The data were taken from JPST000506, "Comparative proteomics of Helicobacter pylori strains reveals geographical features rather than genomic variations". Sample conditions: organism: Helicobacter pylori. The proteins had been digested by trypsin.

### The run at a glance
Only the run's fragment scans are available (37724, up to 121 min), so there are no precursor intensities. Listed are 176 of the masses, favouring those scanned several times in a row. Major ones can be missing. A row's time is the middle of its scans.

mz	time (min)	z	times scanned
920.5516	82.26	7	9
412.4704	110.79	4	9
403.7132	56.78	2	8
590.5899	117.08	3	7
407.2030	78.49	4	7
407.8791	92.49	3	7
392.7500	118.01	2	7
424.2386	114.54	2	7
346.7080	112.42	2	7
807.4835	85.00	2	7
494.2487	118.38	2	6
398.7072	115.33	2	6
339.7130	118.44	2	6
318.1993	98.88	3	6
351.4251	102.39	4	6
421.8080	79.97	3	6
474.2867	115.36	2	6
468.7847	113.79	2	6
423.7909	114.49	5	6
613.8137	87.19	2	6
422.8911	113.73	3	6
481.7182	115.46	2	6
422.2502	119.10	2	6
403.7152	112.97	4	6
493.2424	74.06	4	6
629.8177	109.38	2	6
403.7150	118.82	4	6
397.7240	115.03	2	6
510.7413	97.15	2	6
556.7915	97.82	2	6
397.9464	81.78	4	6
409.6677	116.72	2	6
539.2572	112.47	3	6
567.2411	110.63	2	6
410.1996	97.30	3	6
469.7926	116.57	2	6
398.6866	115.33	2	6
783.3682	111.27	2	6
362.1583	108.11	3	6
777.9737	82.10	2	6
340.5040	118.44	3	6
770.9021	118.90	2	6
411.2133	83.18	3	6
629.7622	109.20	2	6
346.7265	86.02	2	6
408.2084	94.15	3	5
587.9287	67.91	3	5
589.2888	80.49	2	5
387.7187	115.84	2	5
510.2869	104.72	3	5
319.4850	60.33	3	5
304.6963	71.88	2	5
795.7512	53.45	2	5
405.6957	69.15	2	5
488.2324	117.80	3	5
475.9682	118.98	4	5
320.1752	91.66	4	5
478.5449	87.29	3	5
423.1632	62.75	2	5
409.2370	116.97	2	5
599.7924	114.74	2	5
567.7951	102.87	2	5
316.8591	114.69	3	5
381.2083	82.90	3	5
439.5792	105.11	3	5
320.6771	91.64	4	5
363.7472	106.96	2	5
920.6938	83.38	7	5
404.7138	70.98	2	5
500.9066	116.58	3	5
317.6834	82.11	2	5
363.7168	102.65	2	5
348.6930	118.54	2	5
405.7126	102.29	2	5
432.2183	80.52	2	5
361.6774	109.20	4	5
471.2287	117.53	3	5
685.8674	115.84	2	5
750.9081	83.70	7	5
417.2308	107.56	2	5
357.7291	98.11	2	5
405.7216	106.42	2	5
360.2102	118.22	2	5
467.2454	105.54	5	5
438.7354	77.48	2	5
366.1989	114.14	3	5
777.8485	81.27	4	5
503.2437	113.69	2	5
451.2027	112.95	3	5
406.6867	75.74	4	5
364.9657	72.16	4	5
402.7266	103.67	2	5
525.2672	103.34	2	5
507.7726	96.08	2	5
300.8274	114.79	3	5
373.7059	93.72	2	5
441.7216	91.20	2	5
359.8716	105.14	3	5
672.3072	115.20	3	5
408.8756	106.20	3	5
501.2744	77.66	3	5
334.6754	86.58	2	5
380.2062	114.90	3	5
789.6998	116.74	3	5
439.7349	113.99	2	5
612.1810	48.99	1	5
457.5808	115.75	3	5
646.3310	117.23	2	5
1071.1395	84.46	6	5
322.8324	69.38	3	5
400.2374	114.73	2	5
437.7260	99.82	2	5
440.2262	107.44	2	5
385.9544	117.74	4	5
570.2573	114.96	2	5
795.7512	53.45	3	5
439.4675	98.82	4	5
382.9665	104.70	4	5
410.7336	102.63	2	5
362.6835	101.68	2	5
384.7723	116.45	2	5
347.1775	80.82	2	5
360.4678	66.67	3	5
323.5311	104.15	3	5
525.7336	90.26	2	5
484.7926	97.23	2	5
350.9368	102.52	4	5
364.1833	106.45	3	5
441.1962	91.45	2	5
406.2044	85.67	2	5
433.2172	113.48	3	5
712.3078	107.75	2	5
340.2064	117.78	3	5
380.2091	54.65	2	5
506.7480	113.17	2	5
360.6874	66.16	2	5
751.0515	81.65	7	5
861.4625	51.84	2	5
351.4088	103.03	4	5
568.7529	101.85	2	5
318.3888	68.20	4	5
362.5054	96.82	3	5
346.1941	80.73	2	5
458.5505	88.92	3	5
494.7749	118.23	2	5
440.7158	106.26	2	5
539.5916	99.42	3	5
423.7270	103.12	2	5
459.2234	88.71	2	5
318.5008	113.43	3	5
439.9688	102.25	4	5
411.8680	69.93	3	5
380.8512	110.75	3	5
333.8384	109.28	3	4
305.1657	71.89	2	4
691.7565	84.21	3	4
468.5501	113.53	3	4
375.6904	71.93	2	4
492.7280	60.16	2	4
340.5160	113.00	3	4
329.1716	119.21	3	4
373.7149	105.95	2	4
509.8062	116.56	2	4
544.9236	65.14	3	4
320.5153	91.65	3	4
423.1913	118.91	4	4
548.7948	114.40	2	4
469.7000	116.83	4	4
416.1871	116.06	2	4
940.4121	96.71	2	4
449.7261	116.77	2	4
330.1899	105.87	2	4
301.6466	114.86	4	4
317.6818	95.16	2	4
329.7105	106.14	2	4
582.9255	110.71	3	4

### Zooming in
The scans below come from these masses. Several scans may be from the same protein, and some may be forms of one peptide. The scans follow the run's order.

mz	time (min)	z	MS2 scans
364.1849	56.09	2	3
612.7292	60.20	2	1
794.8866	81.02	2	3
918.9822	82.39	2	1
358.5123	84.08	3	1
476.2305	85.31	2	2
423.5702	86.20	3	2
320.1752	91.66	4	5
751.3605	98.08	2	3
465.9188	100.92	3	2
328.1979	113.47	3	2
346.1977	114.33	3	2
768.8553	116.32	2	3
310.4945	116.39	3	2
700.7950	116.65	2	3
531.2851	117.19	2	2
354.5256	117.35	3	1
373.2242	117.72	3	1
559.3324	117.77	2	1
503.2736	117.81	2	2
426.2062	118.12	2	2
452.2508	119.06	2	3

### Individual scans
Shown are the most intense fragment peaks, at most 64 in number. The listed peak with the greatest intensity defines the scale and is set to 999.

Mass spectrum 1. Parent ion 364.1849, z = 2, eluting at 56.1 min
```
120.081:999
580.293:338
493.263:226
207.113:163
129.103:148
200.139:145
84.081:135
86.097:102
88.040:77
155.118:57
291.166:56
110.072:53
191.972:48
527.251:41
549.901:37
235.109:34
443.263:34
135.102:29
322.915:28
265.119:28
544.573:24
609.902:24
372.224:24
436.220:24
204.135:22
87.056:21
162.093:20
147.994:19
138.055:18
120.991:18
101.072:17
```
Fragment matches:
m/z 84.081: imm(K-NH3)
m/z 120.081: imm(F)
m/z 129.103: y1-H2O
m/z 204.135: y2
m/z 207.113: a2
m/z 235.109: b2
m/z 291.166: y3
m/z 493.263: y5
m/z 580.293: y6
Candidate: FSTTSGK (0.45)
Source protein: Adhesin-binding fucosylated histo-blood group antigen (babB, Q7WV76), if the peptide is right

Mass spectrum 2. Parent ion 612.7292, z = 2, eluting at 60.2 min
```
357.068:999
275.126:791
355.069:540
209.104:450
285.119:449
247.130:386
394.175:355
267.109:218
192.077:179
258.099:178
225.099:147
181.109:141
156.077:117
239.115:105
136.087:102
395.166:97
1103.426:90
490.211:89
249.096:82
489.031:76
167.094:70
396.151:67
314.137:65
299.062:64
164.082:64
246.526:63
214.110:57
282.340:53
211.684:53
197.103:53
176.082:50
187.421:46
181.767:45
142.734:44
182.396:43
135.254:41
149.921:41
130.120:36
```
Fragment matches: none
Candidate: unassigned

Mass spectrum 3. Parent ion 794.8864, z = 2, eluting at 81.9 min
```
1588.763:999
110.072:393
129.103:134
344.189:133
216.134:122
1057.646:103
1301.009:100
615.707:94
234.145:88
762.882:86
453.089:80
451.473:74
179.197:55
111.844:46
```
Fragment matches:
m/z 110.072: imm(H)
m/z 129.103: y1-H2O
m/z 216.134: b2
m/z 234.145: y2
m/z 344.189: b3
m/z 762.882: precursor-CH4SO(2+)
m/z 1588.763: precursor
Candidate: SKQEALM(ox)HADEVSK (0.60)
Source protein: SPOR domain-containing protein (F7218_00255, A0A7K1NY59), if the peptide is right

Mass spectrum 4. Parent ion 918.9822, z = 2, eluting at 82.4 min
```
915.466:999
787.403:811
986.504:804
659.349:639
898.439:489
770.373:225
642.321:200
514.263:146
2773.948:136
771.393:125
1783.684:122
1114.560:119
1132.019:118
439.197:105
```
Fragment matches: none
Candidate: no confident match

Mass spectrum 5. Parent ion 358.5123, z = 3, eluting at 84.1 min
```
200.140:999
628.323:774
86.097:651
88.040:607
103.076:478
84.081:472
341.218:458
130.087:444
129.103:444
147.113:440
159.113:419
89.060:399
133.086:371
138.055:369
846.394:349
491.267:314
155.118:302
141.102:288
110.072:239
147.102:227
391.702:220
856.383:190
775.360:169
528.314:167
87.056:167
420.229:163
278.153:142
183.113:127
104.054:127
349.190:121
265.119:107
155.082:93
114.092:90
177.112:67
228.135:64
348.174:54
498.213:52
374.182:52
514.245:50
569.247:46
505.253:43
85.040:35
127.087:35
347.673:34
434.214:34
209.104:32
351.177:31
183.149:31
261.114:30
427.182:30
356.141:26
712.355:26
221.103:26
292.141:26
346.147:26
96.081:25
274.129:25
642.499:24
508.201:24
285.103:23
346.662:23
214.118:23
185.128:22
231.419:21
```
Fragment matches:
m/z 84.081: imm(K-NH3)
m/z 86.097: imm(L/I)
m/z 87.056: a1
m/z 104.054: imm(M)
m/z 110.072: imm(H)
m/z 129.103: y1-H2O
m/z 130.087: y1-NH3
m/z 147.113: y1
m/z 185.128: internal IA
m/z 200.140: a2
m/z 209.104: internal HA
m/z 214.118: internal AAA
m/z 228.135: b2
m/z 278.153: y2
m/z 285.103: internal M(ox)H
m/z 292.141: b5(2+)
m/z 349.190: y3
m/z 351.177: internal HAAA
m/z 356.141: internal AM(ox)H
m/z 420.229: y4
m/z 491.267: y5
m/z 628.323: y6
m/z 775.360: y7
m/z 846.394: y8
Candidate: NIAM(ox)HAAAMK (0.99)
Source protein: Elongation factor Ts (tsf, A0AAE7P6B7)

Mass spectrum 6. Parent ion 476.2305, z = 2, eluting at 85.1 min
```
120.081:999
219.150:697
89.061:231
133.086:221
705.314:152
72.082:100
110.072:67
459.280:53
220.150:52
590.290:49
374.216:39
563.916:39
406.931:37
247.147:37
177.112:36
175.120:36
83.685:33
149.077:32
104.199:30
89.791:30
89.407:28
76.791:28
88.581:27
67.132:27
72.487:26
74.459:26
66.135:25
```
Fragment matches:
m/z 72.082: imm(V)
m/z 120.081: imm(F)
m/z 175.120: y1
m/z 219.150: a2
m/z 247.147: b2
m/z 374.216: y3
m/z 590.290: y5
m/z 705.314: y6
Candidate: FVDTDAQR (0.95)
Source protein: a variant or close relative of Trigger factor (tig, P56420)

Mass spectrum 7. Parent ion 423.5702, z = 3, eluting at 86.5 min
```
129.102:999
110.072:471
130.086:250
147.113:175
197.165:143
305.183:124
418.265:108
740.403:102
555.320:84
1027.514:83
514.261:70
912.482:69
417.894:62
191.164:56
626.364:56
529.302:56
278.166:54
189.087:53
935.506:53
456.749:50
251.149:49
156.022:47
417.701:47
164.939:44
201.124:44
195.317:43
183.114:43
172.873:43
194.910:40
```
Fragment matches:
m/z 110.072: imm(H)
m/z 129.102: y1-H2O
m/z 130.086: y1-NH3
m/z 147.113: y1
m/z 201.124: y2-NH3
m/z 251.149: internal HL
m/z 278.166: y5(2+)
m/z 305.183: y3
m/z 417.701: b8-NH3(2+)
m/z 417.894: precursor-NH3(3+)
m/z 418.265: y4
m/z 456.749: y9(2+)
m/z 514.261: y10(2+)
m/z 529.302: b5
m/z 555.320: y5
m/z 626.364: y6
m/z 740.403: y7
m/z 912.482: y9
m/z 1027.514: y10
Candidate: KIDTANAHLSAK (0.99)
Source protein: a variant or close relative of Trigger factor (tig, P56420)

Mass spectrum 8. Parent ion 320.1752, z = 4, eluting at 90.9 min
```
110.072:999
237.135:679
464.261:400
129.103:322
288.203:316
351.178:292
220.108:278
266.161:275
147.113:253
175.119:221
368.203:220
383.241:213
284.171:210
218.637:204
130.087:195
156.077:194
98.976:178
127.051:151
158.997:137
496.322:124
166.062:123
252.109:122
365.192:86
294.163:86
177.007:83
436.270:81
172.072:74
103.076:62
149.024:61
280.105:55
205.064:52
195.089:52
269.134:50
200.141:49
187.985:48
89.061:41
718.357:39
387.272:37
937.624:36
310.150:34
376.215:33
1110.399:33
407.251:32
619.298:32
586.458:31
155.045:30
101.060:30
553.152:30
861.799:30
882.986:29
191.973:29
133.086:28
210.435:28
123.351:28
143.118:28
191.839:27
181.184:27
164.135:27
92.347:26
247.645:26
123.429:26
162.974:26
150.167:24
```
Fragment matches:
m/z 110.072: imm(H)
m/z 129.103: y1-H2O
m/z 130.087: y1-NH3
m/z 147.113: y1
m/z 172.072: internal GN
m/z 195.089: internal HG
m/z 205.064: internal M(ox)G
m/z 237.135: b2
m/z 252.109: internal HGG
m/z 266.161: a3
m/z 284.171: y2
m/z 351.178: b4
m/z 365.192: internal HGGI
m/z 383.241: y3
m/z 436.270: a5
m/z 464.261: b5
m/z 496.322: y4
Candidate: VHGGIM(ox)GNIVHK (0.99)
Source protein: SLC13 family permease (HGK51_01110, A0ABD7CB56)

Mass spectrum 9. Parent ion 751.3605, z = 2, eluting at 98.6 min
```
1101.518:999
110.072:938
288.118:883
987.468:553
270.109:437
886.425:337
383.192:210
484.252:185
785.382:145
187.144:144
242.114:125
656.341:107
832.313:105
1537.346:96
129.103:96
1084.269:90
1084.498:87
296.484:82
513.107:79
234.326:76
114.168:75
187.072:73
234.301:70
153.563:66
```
Fragment matches:
m/z 110.072: imm(H)
m/z 129.103: y1-H2O
m/z 187.072: b2
m/z 270.109: b3-H2O
m/z 288.118: b3
m/z 383.192: b4-H2O
m/z 484.252: y4
m/z 656.341: y6
m/z 785.382: y7
m/z 886.425: y8
m/z 987.468: y9
m/z 1084.498: y10-NH3
m/z 1101.518: y10
Candidate: ADTINTTEATHEAK (0.99)
Source protein: a variant or close relative of CagZeta protein (cagZeta, E0WJ53)

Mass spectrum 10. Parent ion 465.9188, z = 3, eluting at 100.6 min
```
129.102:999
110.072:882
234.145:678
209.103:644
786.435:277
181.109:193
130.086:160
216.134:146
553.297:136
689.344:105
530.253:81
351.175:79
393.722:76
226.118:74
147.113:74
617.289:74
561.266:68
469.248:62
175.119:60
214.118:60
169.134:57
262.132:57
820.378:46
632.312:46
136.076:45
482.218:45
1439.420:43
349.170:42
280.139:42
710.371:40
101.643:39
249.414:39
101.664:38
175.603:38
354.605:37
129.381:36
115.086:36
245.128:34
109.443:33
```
Fragment matches:
m/z 110.072: imm(H)
m/z 129.102: y1-H2O
m/z 130.086: y1-NH3
m/z 147.113: y1
m/z 181.109: a2
m/z 209.103: b2
m/z 214.118: internal AAA
m/z 216.134: y2-H2O
m/z 226.118: internal PQ
m/z 234.145: y2
m/z 262.132: b3-H2O
m/z 280.139: b3
m/z 349.170: y3
m/z 351.175: b4
m/z 393.722: y7(2+)
m/z 482.218: b5
m/z 553.297: internal PQVLD
m/z 786.435: y7
Candidate: HAAAMKPQVLDSK (0.99)
Source protein: Elongation factor Ts (tsf, A0AAE7P6B7)

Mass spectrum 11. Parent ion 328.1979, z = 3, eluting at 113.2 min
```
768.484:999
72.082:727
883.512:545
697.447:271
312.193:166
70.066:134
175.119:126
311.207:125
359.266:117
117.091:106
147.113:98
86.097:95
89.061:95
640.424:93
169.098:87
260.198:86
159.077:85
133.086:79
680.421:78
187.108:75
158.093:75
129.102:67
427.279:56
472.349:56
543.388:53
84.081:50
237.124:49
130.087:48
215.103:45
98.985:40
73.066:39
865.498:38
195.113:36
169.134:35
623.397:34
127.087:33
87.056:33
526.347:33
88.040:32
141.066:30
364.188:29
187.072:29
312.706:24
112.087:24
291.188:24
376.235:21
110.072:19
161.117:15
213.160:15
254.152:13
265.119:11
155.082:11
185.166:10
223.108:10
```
Fragment matches:
m/z 70.066: imm(P)
m/z 72.082: imm(V)
m/z 86.097: imm(L/I)
m/z 88.040: imm(D)
m/z 112.087: imm(R-NH3)
m/z 127.087: internal GP-CO
m/z 155.082: internal GP
m/z 158.093: y1-NH3
m/z 159.077: internal DA-CO
m/z 175.119: y1
m/z 185.166: internal VL-CO
m/z 187.072: internal DA
m/z 187.108: a2
m/z 213.160: internal VL
m/z 215.103: b2
m/z 254.152: internal GPV
m/z 376.235: y7-NH3(2+)
m/z 427.279: y3-NH3
m/z 526.347: y4-NH3
m/z 623.397: y5-NH3
m/z 640.424: y5
m/z 680.421: y6-NH3
m/z 697.447: y6
m/z 768.484: y7
m/z 865.498: y8-H2O
m/z 883.512: y8
Candidate: VDAGPVLRR (0.99)
Source protein: Large ribosomal subunit protein uL22 (rplV, P56047)

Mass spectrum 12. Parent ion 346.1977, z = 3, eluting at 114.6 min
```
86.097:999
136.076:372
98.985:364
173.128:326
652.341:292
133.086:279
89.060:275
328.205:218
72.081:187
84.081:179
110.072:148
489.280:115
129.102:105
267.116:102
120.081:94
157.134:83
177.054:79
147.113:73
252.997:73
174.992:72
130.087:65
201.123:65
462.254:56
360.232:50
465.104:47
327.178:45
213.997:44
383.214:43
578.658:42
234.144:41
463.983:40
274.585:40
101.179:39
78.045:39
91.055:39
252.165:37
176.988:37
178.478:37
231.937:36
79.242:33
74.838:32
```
Fragment matches:
m/z 84.081: imm(K-NH3)
m/z 86.097: imm(L/I)
m/z 129.102: y1-H2O
m/z 130.087: y1-NH3
m/z 136.076: imm(Y)
m/z 147.113: y1
m/z 157.134: a2
m/z 173.128: internal SL-CO
m/z 201.123: internal SL
m/z 360.232: y3
m/z 383.214: y6(2+)
m/z 462.254: y8(2+)
m/z 489.280: y4
m/z 652.341: y5
Candidate: LASLYEGRK (0.98)
Source protein: UDP-N-acetylmuramoyl-tripeptide--D-alanyl-D-alanine ligase (EC547_00285, A0AB37V2E2)

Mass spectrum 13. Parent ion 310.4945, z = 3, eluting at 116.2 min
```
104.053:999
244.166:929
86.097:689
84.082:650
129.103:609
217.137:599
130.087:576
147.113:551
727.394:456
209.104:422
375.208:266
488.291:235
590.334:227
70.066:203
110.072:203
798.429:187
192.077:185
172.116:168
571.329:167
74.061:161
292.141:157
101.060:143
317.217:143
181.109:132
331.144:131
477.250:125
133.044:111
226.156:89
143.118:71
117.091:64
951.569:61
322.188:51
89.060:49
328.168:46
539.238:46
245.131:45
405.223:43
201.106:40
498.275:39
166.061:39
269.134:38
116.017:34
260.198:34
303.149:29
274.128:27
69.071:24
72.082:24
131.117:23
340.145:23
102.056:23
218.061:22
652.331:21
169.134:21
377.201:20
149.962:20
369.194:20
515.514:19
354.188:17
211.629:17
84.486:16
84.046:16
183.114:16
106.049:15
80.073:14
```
Fragment matches:
m/z 74.061: y1(2+)
m/z 84.082: imm(K-NH3)
m/z 86.097: imm(L/I)
m/z 104.053: imm(M)
m/z 110.072: imm(H)
m/z 129.103: y1-H2O
m/z 130.087: y1-NH3
m/z 133.044: imm(C(cam))
m/z 147.113: y1
m/z 181.109: internal AH-CO
m/z 209.104: internal AH
m/z 218.061: internal C(cam)G
m/z 260.198: y2
m/z 317.217: y3
m/z 322.188: internal AHL
m/z 331.144: internal LC(cam)G
m/z 340.145: b3
m/z 477.250: y4
m/z 590.334: y5
m/z 727.394: y6
m/z 798.429: y7
Candidate: MAHLC(cam)GIK (0.99)
Source protein: Cyclic dehypoxanthine futalosine synthase (mqnC, A0A438PUC9)

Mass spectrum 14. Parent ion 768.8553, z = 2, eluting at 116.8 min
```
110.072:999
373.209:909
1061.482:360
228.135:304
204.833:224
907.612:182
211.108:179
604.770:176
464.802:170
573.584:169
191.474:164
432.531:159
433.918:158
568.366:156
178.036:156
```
Fragment matches:
m/z 211.108: b2-NH3
m/z 228.135: b2
m/z 373.209: y3
m/z 604.770: y10(2+)
m/z 1061.482: y9
Candidate: VQTM(ox)M(ox)QDLANPEK (0.90)
Source protein: Translation initiation factor IF-3 (infC, P55973)

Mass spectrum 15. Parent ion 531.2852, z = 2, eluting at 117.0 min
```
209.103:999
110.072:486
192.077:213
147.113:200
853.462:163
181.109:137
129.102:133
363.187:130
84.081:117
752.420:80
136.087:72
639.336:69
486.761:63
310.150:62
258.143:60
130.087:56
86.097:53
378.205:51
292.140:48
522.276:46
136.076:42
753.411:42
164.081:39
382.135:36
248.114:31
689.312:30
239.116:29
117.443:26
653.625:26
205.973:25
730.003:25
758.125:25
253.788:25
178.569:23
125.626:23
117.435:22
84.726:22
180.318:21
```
Fragment matches:
m/z 84.081: imm(K-NH3)
m/z 86.097: imm(L/I)
m/z 110.072: imm(H)
m/z 129.102: y1-H2O
m/z 130.087: y1-NH3
m/z 136.076: imm(Y)
m/z 147.113: y1
m/z 181.109: a2
m/z 209.103: b2
m/z 258.143: y2-H2O
m/z 292.140: b3-H2O
m/z 310.150: b3
m/z 363.187: y3
m/z 378.205: internal TLY
m/z 486.761: y8-H2O(2+)
m/z 522.276: precursor-H2O(2+)
m/z 639.336: y5
m/z 752.420: y6
m/z 853.462: y7
Candidate: AHTLYISEK (0.99)
Source protein: PZ8b (C2842_05150, A0AAC8SB44)

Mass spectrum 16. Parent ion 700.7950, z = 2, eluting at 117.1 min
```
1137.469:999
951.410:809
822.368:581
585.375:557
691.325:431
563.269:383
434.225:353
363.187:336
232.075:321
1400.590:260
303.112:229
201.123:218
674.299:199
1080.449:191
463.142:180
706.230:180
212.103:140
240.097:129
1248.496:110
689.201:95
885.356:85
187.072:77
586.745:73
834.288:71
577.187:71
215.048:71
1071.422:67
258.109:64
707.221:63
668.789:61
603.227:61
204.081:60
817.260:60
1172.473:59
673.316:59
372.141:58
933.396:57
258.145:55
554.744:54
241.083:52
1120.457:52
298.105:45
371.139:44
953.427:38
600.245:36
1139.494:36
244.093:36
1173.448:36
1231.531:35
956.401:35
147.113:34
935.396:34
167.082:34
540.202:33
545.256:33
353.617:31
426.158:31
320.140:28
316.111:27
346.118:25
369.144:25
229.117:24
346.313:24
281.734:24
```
Fragment matches:
m/z 147.113: y1
m/z 201.123: a2
m/z 229.117: b2
m/z 554.744: y10-CH4SO(2+)
m/z 586.745: y10(2+)
m/z 885.356: y7
m/z 956.401: y8
m/z 1071.422: y9
m/z 1172.473: y10
m/z 1400.590: precursor
Candidate: DLTDAGMM(ox)DC(cam)KK (0.55); alternatively DLTDAGM(ox)MDC(cam)KK (0.35)
Positional isomers that this scan does not fully resolve.
Source protein: Elongation factor Ts (tsf, A0AAE7P6B7)

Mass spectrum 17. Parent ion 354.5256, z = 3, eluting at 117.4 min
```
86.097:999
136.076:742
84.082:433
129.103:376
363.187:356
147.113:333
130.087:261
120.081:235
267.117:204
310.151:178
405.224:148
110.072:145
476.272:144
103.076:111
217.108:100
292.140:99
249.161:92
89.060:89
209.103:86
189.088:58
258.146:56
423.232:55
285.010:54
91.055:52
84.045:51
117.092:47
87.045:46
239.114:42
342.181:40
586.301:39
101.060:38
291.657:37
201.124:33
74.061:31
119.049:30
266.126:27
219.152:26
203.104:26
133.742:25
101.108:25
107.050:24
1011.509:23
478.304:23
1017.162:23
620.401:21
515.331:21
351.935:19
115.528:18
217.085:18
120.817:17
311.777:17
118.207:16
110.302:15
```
The same neutral mass as scan 15, in a different charge state and at about the same time. Shared peaks include scan 15's b2, b3, y1 and y3.
Fragment matches:
m/z 74.061: y1(2+)
m/z 84.045: imm(E-H2O)
m/z 84.082: imm(K-NH3)
m/z 86.097: imm(L/I)
m/z 101.108: imm(K)
m/z 110.072: imm(H)
m/z 129.103: y1-H2O
m/z 130.087: y1-NH3
m/z 136.076: imm(Y)
m/z 147.113: y1
m/z 201.124: internal IS
m/z 209.103: b2
m/z 239.114: internal HT
m/z 258.146: y2-H2O
m/z 292.140: b3-H2O
m/z 310.151: b3
m/z 363.187: y3
m/z 405.224: b4-H2O
m/z 423.232: b4
m/z 476.272: y4
m/z 586.301: b5
Candidate: AHTLYISEK (0.99)
Source protein: PZ8b (C2842_05150, A0AAC8SB44)

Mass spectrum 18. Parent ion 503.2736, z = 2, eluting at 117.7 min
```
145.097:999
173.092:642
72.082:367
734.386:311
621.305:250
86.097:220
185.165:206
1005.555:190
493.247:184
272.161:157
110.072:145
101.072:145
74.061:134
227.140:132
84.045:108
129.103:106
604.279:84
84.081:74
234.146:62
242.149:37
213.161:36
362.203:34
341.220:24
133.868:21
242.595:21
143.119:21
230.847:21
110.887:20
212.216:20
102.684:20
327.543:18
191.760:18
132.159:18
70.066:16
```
Fragment matches:
m/z 72.082: imm(V)
m/z 74.061: a1
m/z 84.045: imm(Q-NH3)
m/z 84.081: imm(K-NH3)
m/z 86.097: imm(L/I)
m/z 101.072: imm(Q)
m/z 129.103: y1-H2O
m/z 145.097: a2
m/z 173.092: b2
m/z 185.165: internal VI-CO
m/z 213.161: internal VI
m/z 234.146: y2
m/z 242.149: internal IQ
m/z 272.161: b3
m/z 341.220: internal VIQ
m/z 362.203: y3
m/z 493.247: y4
m/z 604.279: y5-NH3
m/z 621.305: y5
m/z 734.386: y6
Candidate: TAVIQMQSK (0.99)
Source protein: N-carbomoyl-D-amino acid amidohydrolase (BB468_01860, A0AB36S2A6)

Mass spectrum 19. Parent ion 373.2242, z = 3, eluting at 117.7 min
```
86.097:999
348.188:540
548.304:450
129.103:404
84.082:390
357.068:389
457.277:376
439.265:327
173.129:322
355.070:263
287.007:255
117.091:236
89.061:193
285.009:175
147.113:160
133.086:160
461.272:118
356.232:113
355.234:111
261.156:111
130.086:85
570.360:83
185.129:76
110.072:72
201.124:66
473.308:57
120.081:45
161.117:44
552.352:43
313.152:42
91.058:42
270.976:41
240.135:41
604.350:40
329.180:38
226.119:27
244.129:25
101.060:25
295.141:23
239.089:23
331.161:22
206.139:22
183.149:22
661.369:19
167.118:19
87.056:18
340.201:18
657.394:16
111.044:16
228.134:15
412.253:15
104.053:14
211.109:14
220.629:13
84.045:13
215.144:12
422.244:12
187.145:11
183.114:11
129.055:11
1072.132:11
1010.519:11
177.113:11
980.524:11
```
Fragment matches:
m/z 84.045: imm(Q-NH3)
m/z 84.082: imm(K-NH3)
m/z 86.097: imm(L/I)
m/z 87.056: imm(N)
m/z 129.103: y1-H2O
m/z 130.086: y1-NH3
m/z 147.113: y1
m/z 173.129: internal VT-CO
m/z 183.114: internal VT-H2O
m/z 201.124: internal VT
m/z 220.629: b4-NH3(2+)
m/z 228.134: internal QV
m/z 240.135: b2-NH3
m/z 244.129: y2-NH3
m/z 261.156: y2
m/z 329.180: internal QVT
m/z 331.161: y3-NH3
m/z 348.188: y3
m/z 356.232: b3
m/z 439.265: b4-H2O
m/z 457.277: b4
m/z 461.272: y4
m/z 548.304: y5
m/z 552.352: b5-H2O
m/z 570.360: b5
m/z 657.394: b6
Candidate: KQVTISISNK (0.99)
Source protein: Biopolymer transporter ExbD (F7218_03230, A0A0K9MPI7)

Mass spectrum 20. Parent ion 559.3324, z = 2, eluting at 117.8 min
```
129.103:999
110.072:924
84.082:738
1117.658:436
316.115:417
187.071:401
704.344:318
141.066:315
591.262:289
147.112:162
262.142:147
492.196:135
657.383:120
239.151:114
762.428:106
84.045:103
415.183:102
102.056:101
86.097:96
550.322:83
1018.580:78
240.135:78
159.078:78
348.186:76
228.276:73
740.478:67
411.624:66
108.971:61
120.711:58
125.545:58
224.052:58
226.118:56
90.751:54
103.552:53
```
Same neutral mass as scan 19, at another charge and at about the same time. Shared peaks include that scan's b6, y1 and y3.
Fragment matches:
m/z 84.045: imm(Q-NH3)
m/z 84.082: imm(K-NH3)
m/z 86.097: imm(L/I)
m/z 129.103: y1-H2O
m/z 147.112: y1
m/z 239.151: b2-H2O
m/z 240.135: b2-NH3
m/z 348.186: y3
m/z 550.322: precursor-H2O(2+)
m/z 657.383: b6
m/z 762.428: y7
m/z 1117.658: precursor
Candidate: KQVTISISNK (0.90)
Source protein: Biopolymer transporter ExbD (F7218_03230, A0A0K9MPI7)

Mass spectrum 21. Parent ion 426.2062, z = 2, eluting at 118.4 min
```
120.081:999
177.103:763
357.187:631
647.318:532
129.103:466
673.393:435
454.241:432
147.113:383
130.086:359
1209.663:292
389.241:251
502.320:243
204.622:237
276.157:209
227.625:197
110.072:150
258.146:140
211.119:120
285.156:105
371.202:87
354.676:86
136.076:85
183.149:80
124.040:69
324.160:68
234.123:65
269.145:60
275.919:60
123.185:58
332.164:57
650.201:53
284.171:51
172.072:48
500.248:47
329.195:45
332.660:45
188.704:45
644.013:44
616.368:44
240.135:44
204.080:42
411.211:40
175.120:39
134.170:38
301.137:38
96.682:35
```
Fragment matches:
m/z 110.072: imm(H)
m/z 120.081: imm(F)
m/z 129.103: y1-H2O
m/z 130.086: y1-NH3
m/z 147.113: y1
m/z 177.103: a2
m/z 284.171: y2
m/z 324.160: y5(2+)
m/z 371.202: y3
m/z 500.248: y4
m/z 647.318: y5
Candidate: GFFESHK (0.95)
Source protein: DUF386 family protein (F7218_01585, A0A7K1NYT5)

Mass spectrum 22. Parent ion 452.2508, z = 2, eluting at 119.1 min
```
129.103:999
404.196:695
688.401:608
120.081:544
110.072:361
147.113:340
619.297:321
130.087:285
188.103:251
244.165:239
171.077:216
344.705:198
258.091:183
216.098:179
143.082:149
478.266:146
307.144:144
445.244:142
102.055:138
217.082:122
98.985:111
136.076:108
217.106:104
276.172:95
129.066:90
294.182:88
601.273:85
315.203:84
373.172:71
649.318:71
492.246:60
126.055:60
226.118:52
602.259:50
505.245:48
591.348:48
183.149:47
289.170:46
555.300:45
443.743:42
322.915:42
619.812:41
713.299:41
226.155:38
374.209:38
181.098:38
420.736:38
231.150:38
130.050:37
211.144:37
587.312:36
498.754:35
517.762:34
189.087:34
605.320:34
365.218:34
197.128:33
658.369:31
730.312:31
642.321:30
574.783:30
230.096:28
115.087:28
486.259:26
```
Fragment matches:
m/z 129.103: y1-H2O
m/z 130.087: y1-NH3
m/z 136.076: imm(Y)
m/z 147.113: y1
m/z 188.103: a2
m/z 216.098: b2
m/z 226.155: y2-H2O
m/z 244.165: y2
m/z 315.203: y3
m/z 344.705: y6(2+)
m/z 374.209: internal PIY
m/z 445.244: internal PIYA
m/z 478.266: y4
m/z 591.348: y5
m/z 642.321: b6-H2O
m/z 688.401: y6
Candidate: NTPIYAPK (0.99)
Source protein: Metallo-hydrolase (HPATCC43504_01010, A0AAD1DAY1)

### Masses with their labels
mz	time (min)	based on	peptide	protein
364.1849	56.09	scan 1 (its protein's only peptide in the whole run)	FSTTSGK (only a guess)	babB, if the peptide is right (rests on one peptide)
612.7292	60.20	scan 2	no label	-
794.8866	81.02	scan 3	SKQEALM(ox)HADEVSK (uncertain)	SPOR domain-containing protein (A0A7K1NY59), if the peptide is right
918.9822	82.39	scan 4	no label	-
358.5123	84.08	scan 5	NIAM(ox)HAAAMK	tsf
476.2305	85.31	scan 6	FVDTDAQR	a variant or close relative of tig
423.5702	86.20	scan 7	KIDTANAHLSAK	a variant or close relative of tig
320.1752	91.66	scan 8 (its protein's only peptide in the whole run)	VHGGIM(ox)GNIVHK	SLC13 family permease (A0ABD7CB56) (rests on one peptide)
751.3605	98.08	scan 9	ADTINTTEATHEAK	a variant or close relative of cagZeta
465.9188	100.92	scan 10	HAAAMKPQVLDSK	tsf
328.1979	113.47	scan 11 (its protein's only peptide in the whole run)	VDAGPVLRR	rplV (rests on one peptide)
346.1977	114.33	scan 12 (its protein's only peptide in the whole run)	LASLYEGRK	UDP-N-acetylmuramoyl-tripeptide--D-alanyl-D-alanine ligase (A0AB37V2E2) (rests on one peptide)
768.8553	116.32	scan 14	VQTM(ox)M(ox)QDLANPEK	infC
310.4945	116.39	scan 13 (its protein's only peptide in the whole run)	MAHLC(cam)GIK	mqnC (rests on one peptide)
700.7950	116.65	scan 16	DLTDAGMM(ox)DC(cam)KK (site uncertain)	tsf
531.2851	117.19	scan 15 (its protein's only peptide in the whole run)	AHTLYISEK	PZ8b (A0AAC8SB44) (rests on one peptide)
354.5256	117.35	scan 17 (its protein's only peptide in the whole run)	AHTLYISEK	PZ8b (A0AAC8SB44) (rests on one peptide)
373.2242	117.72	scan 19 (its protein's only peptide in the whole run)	KQVTISISNK	Biopolymer transporter ExbD (A0A0K9MPI7) (rests on one peptide)
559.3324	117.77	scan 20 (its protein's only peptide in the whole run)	KQVTISISNK	Biopolymer transporter ExbD (A0A0K9MPI7) (rests on one peptide)
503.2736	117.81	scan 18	TAVIQMQSK	N-carbomoyl-D-amino acid amidohydrolase (A0AB36S2A6)
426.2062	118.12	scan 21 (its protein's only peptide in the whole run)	GFFESHK	DUF386 family protein (A0A7K1NYT5) (rests on one peptide)
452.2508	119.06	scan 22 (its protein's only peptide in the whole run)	NTPIYAPK	Metallo-hydrolase (A0AAD1DAY1) (rests on one peptide)

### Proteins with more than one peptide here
- Scans 5, 10 and 16: 3 peptides of Elongation factor Ts (tsf, A0AAE7P6B7). These scans cover residues 14-25 and 187-203 of its 355 residues.
- Scans 6 and 7: 2 peptides of Trigger factor (tig, P56420) or of its close relatives.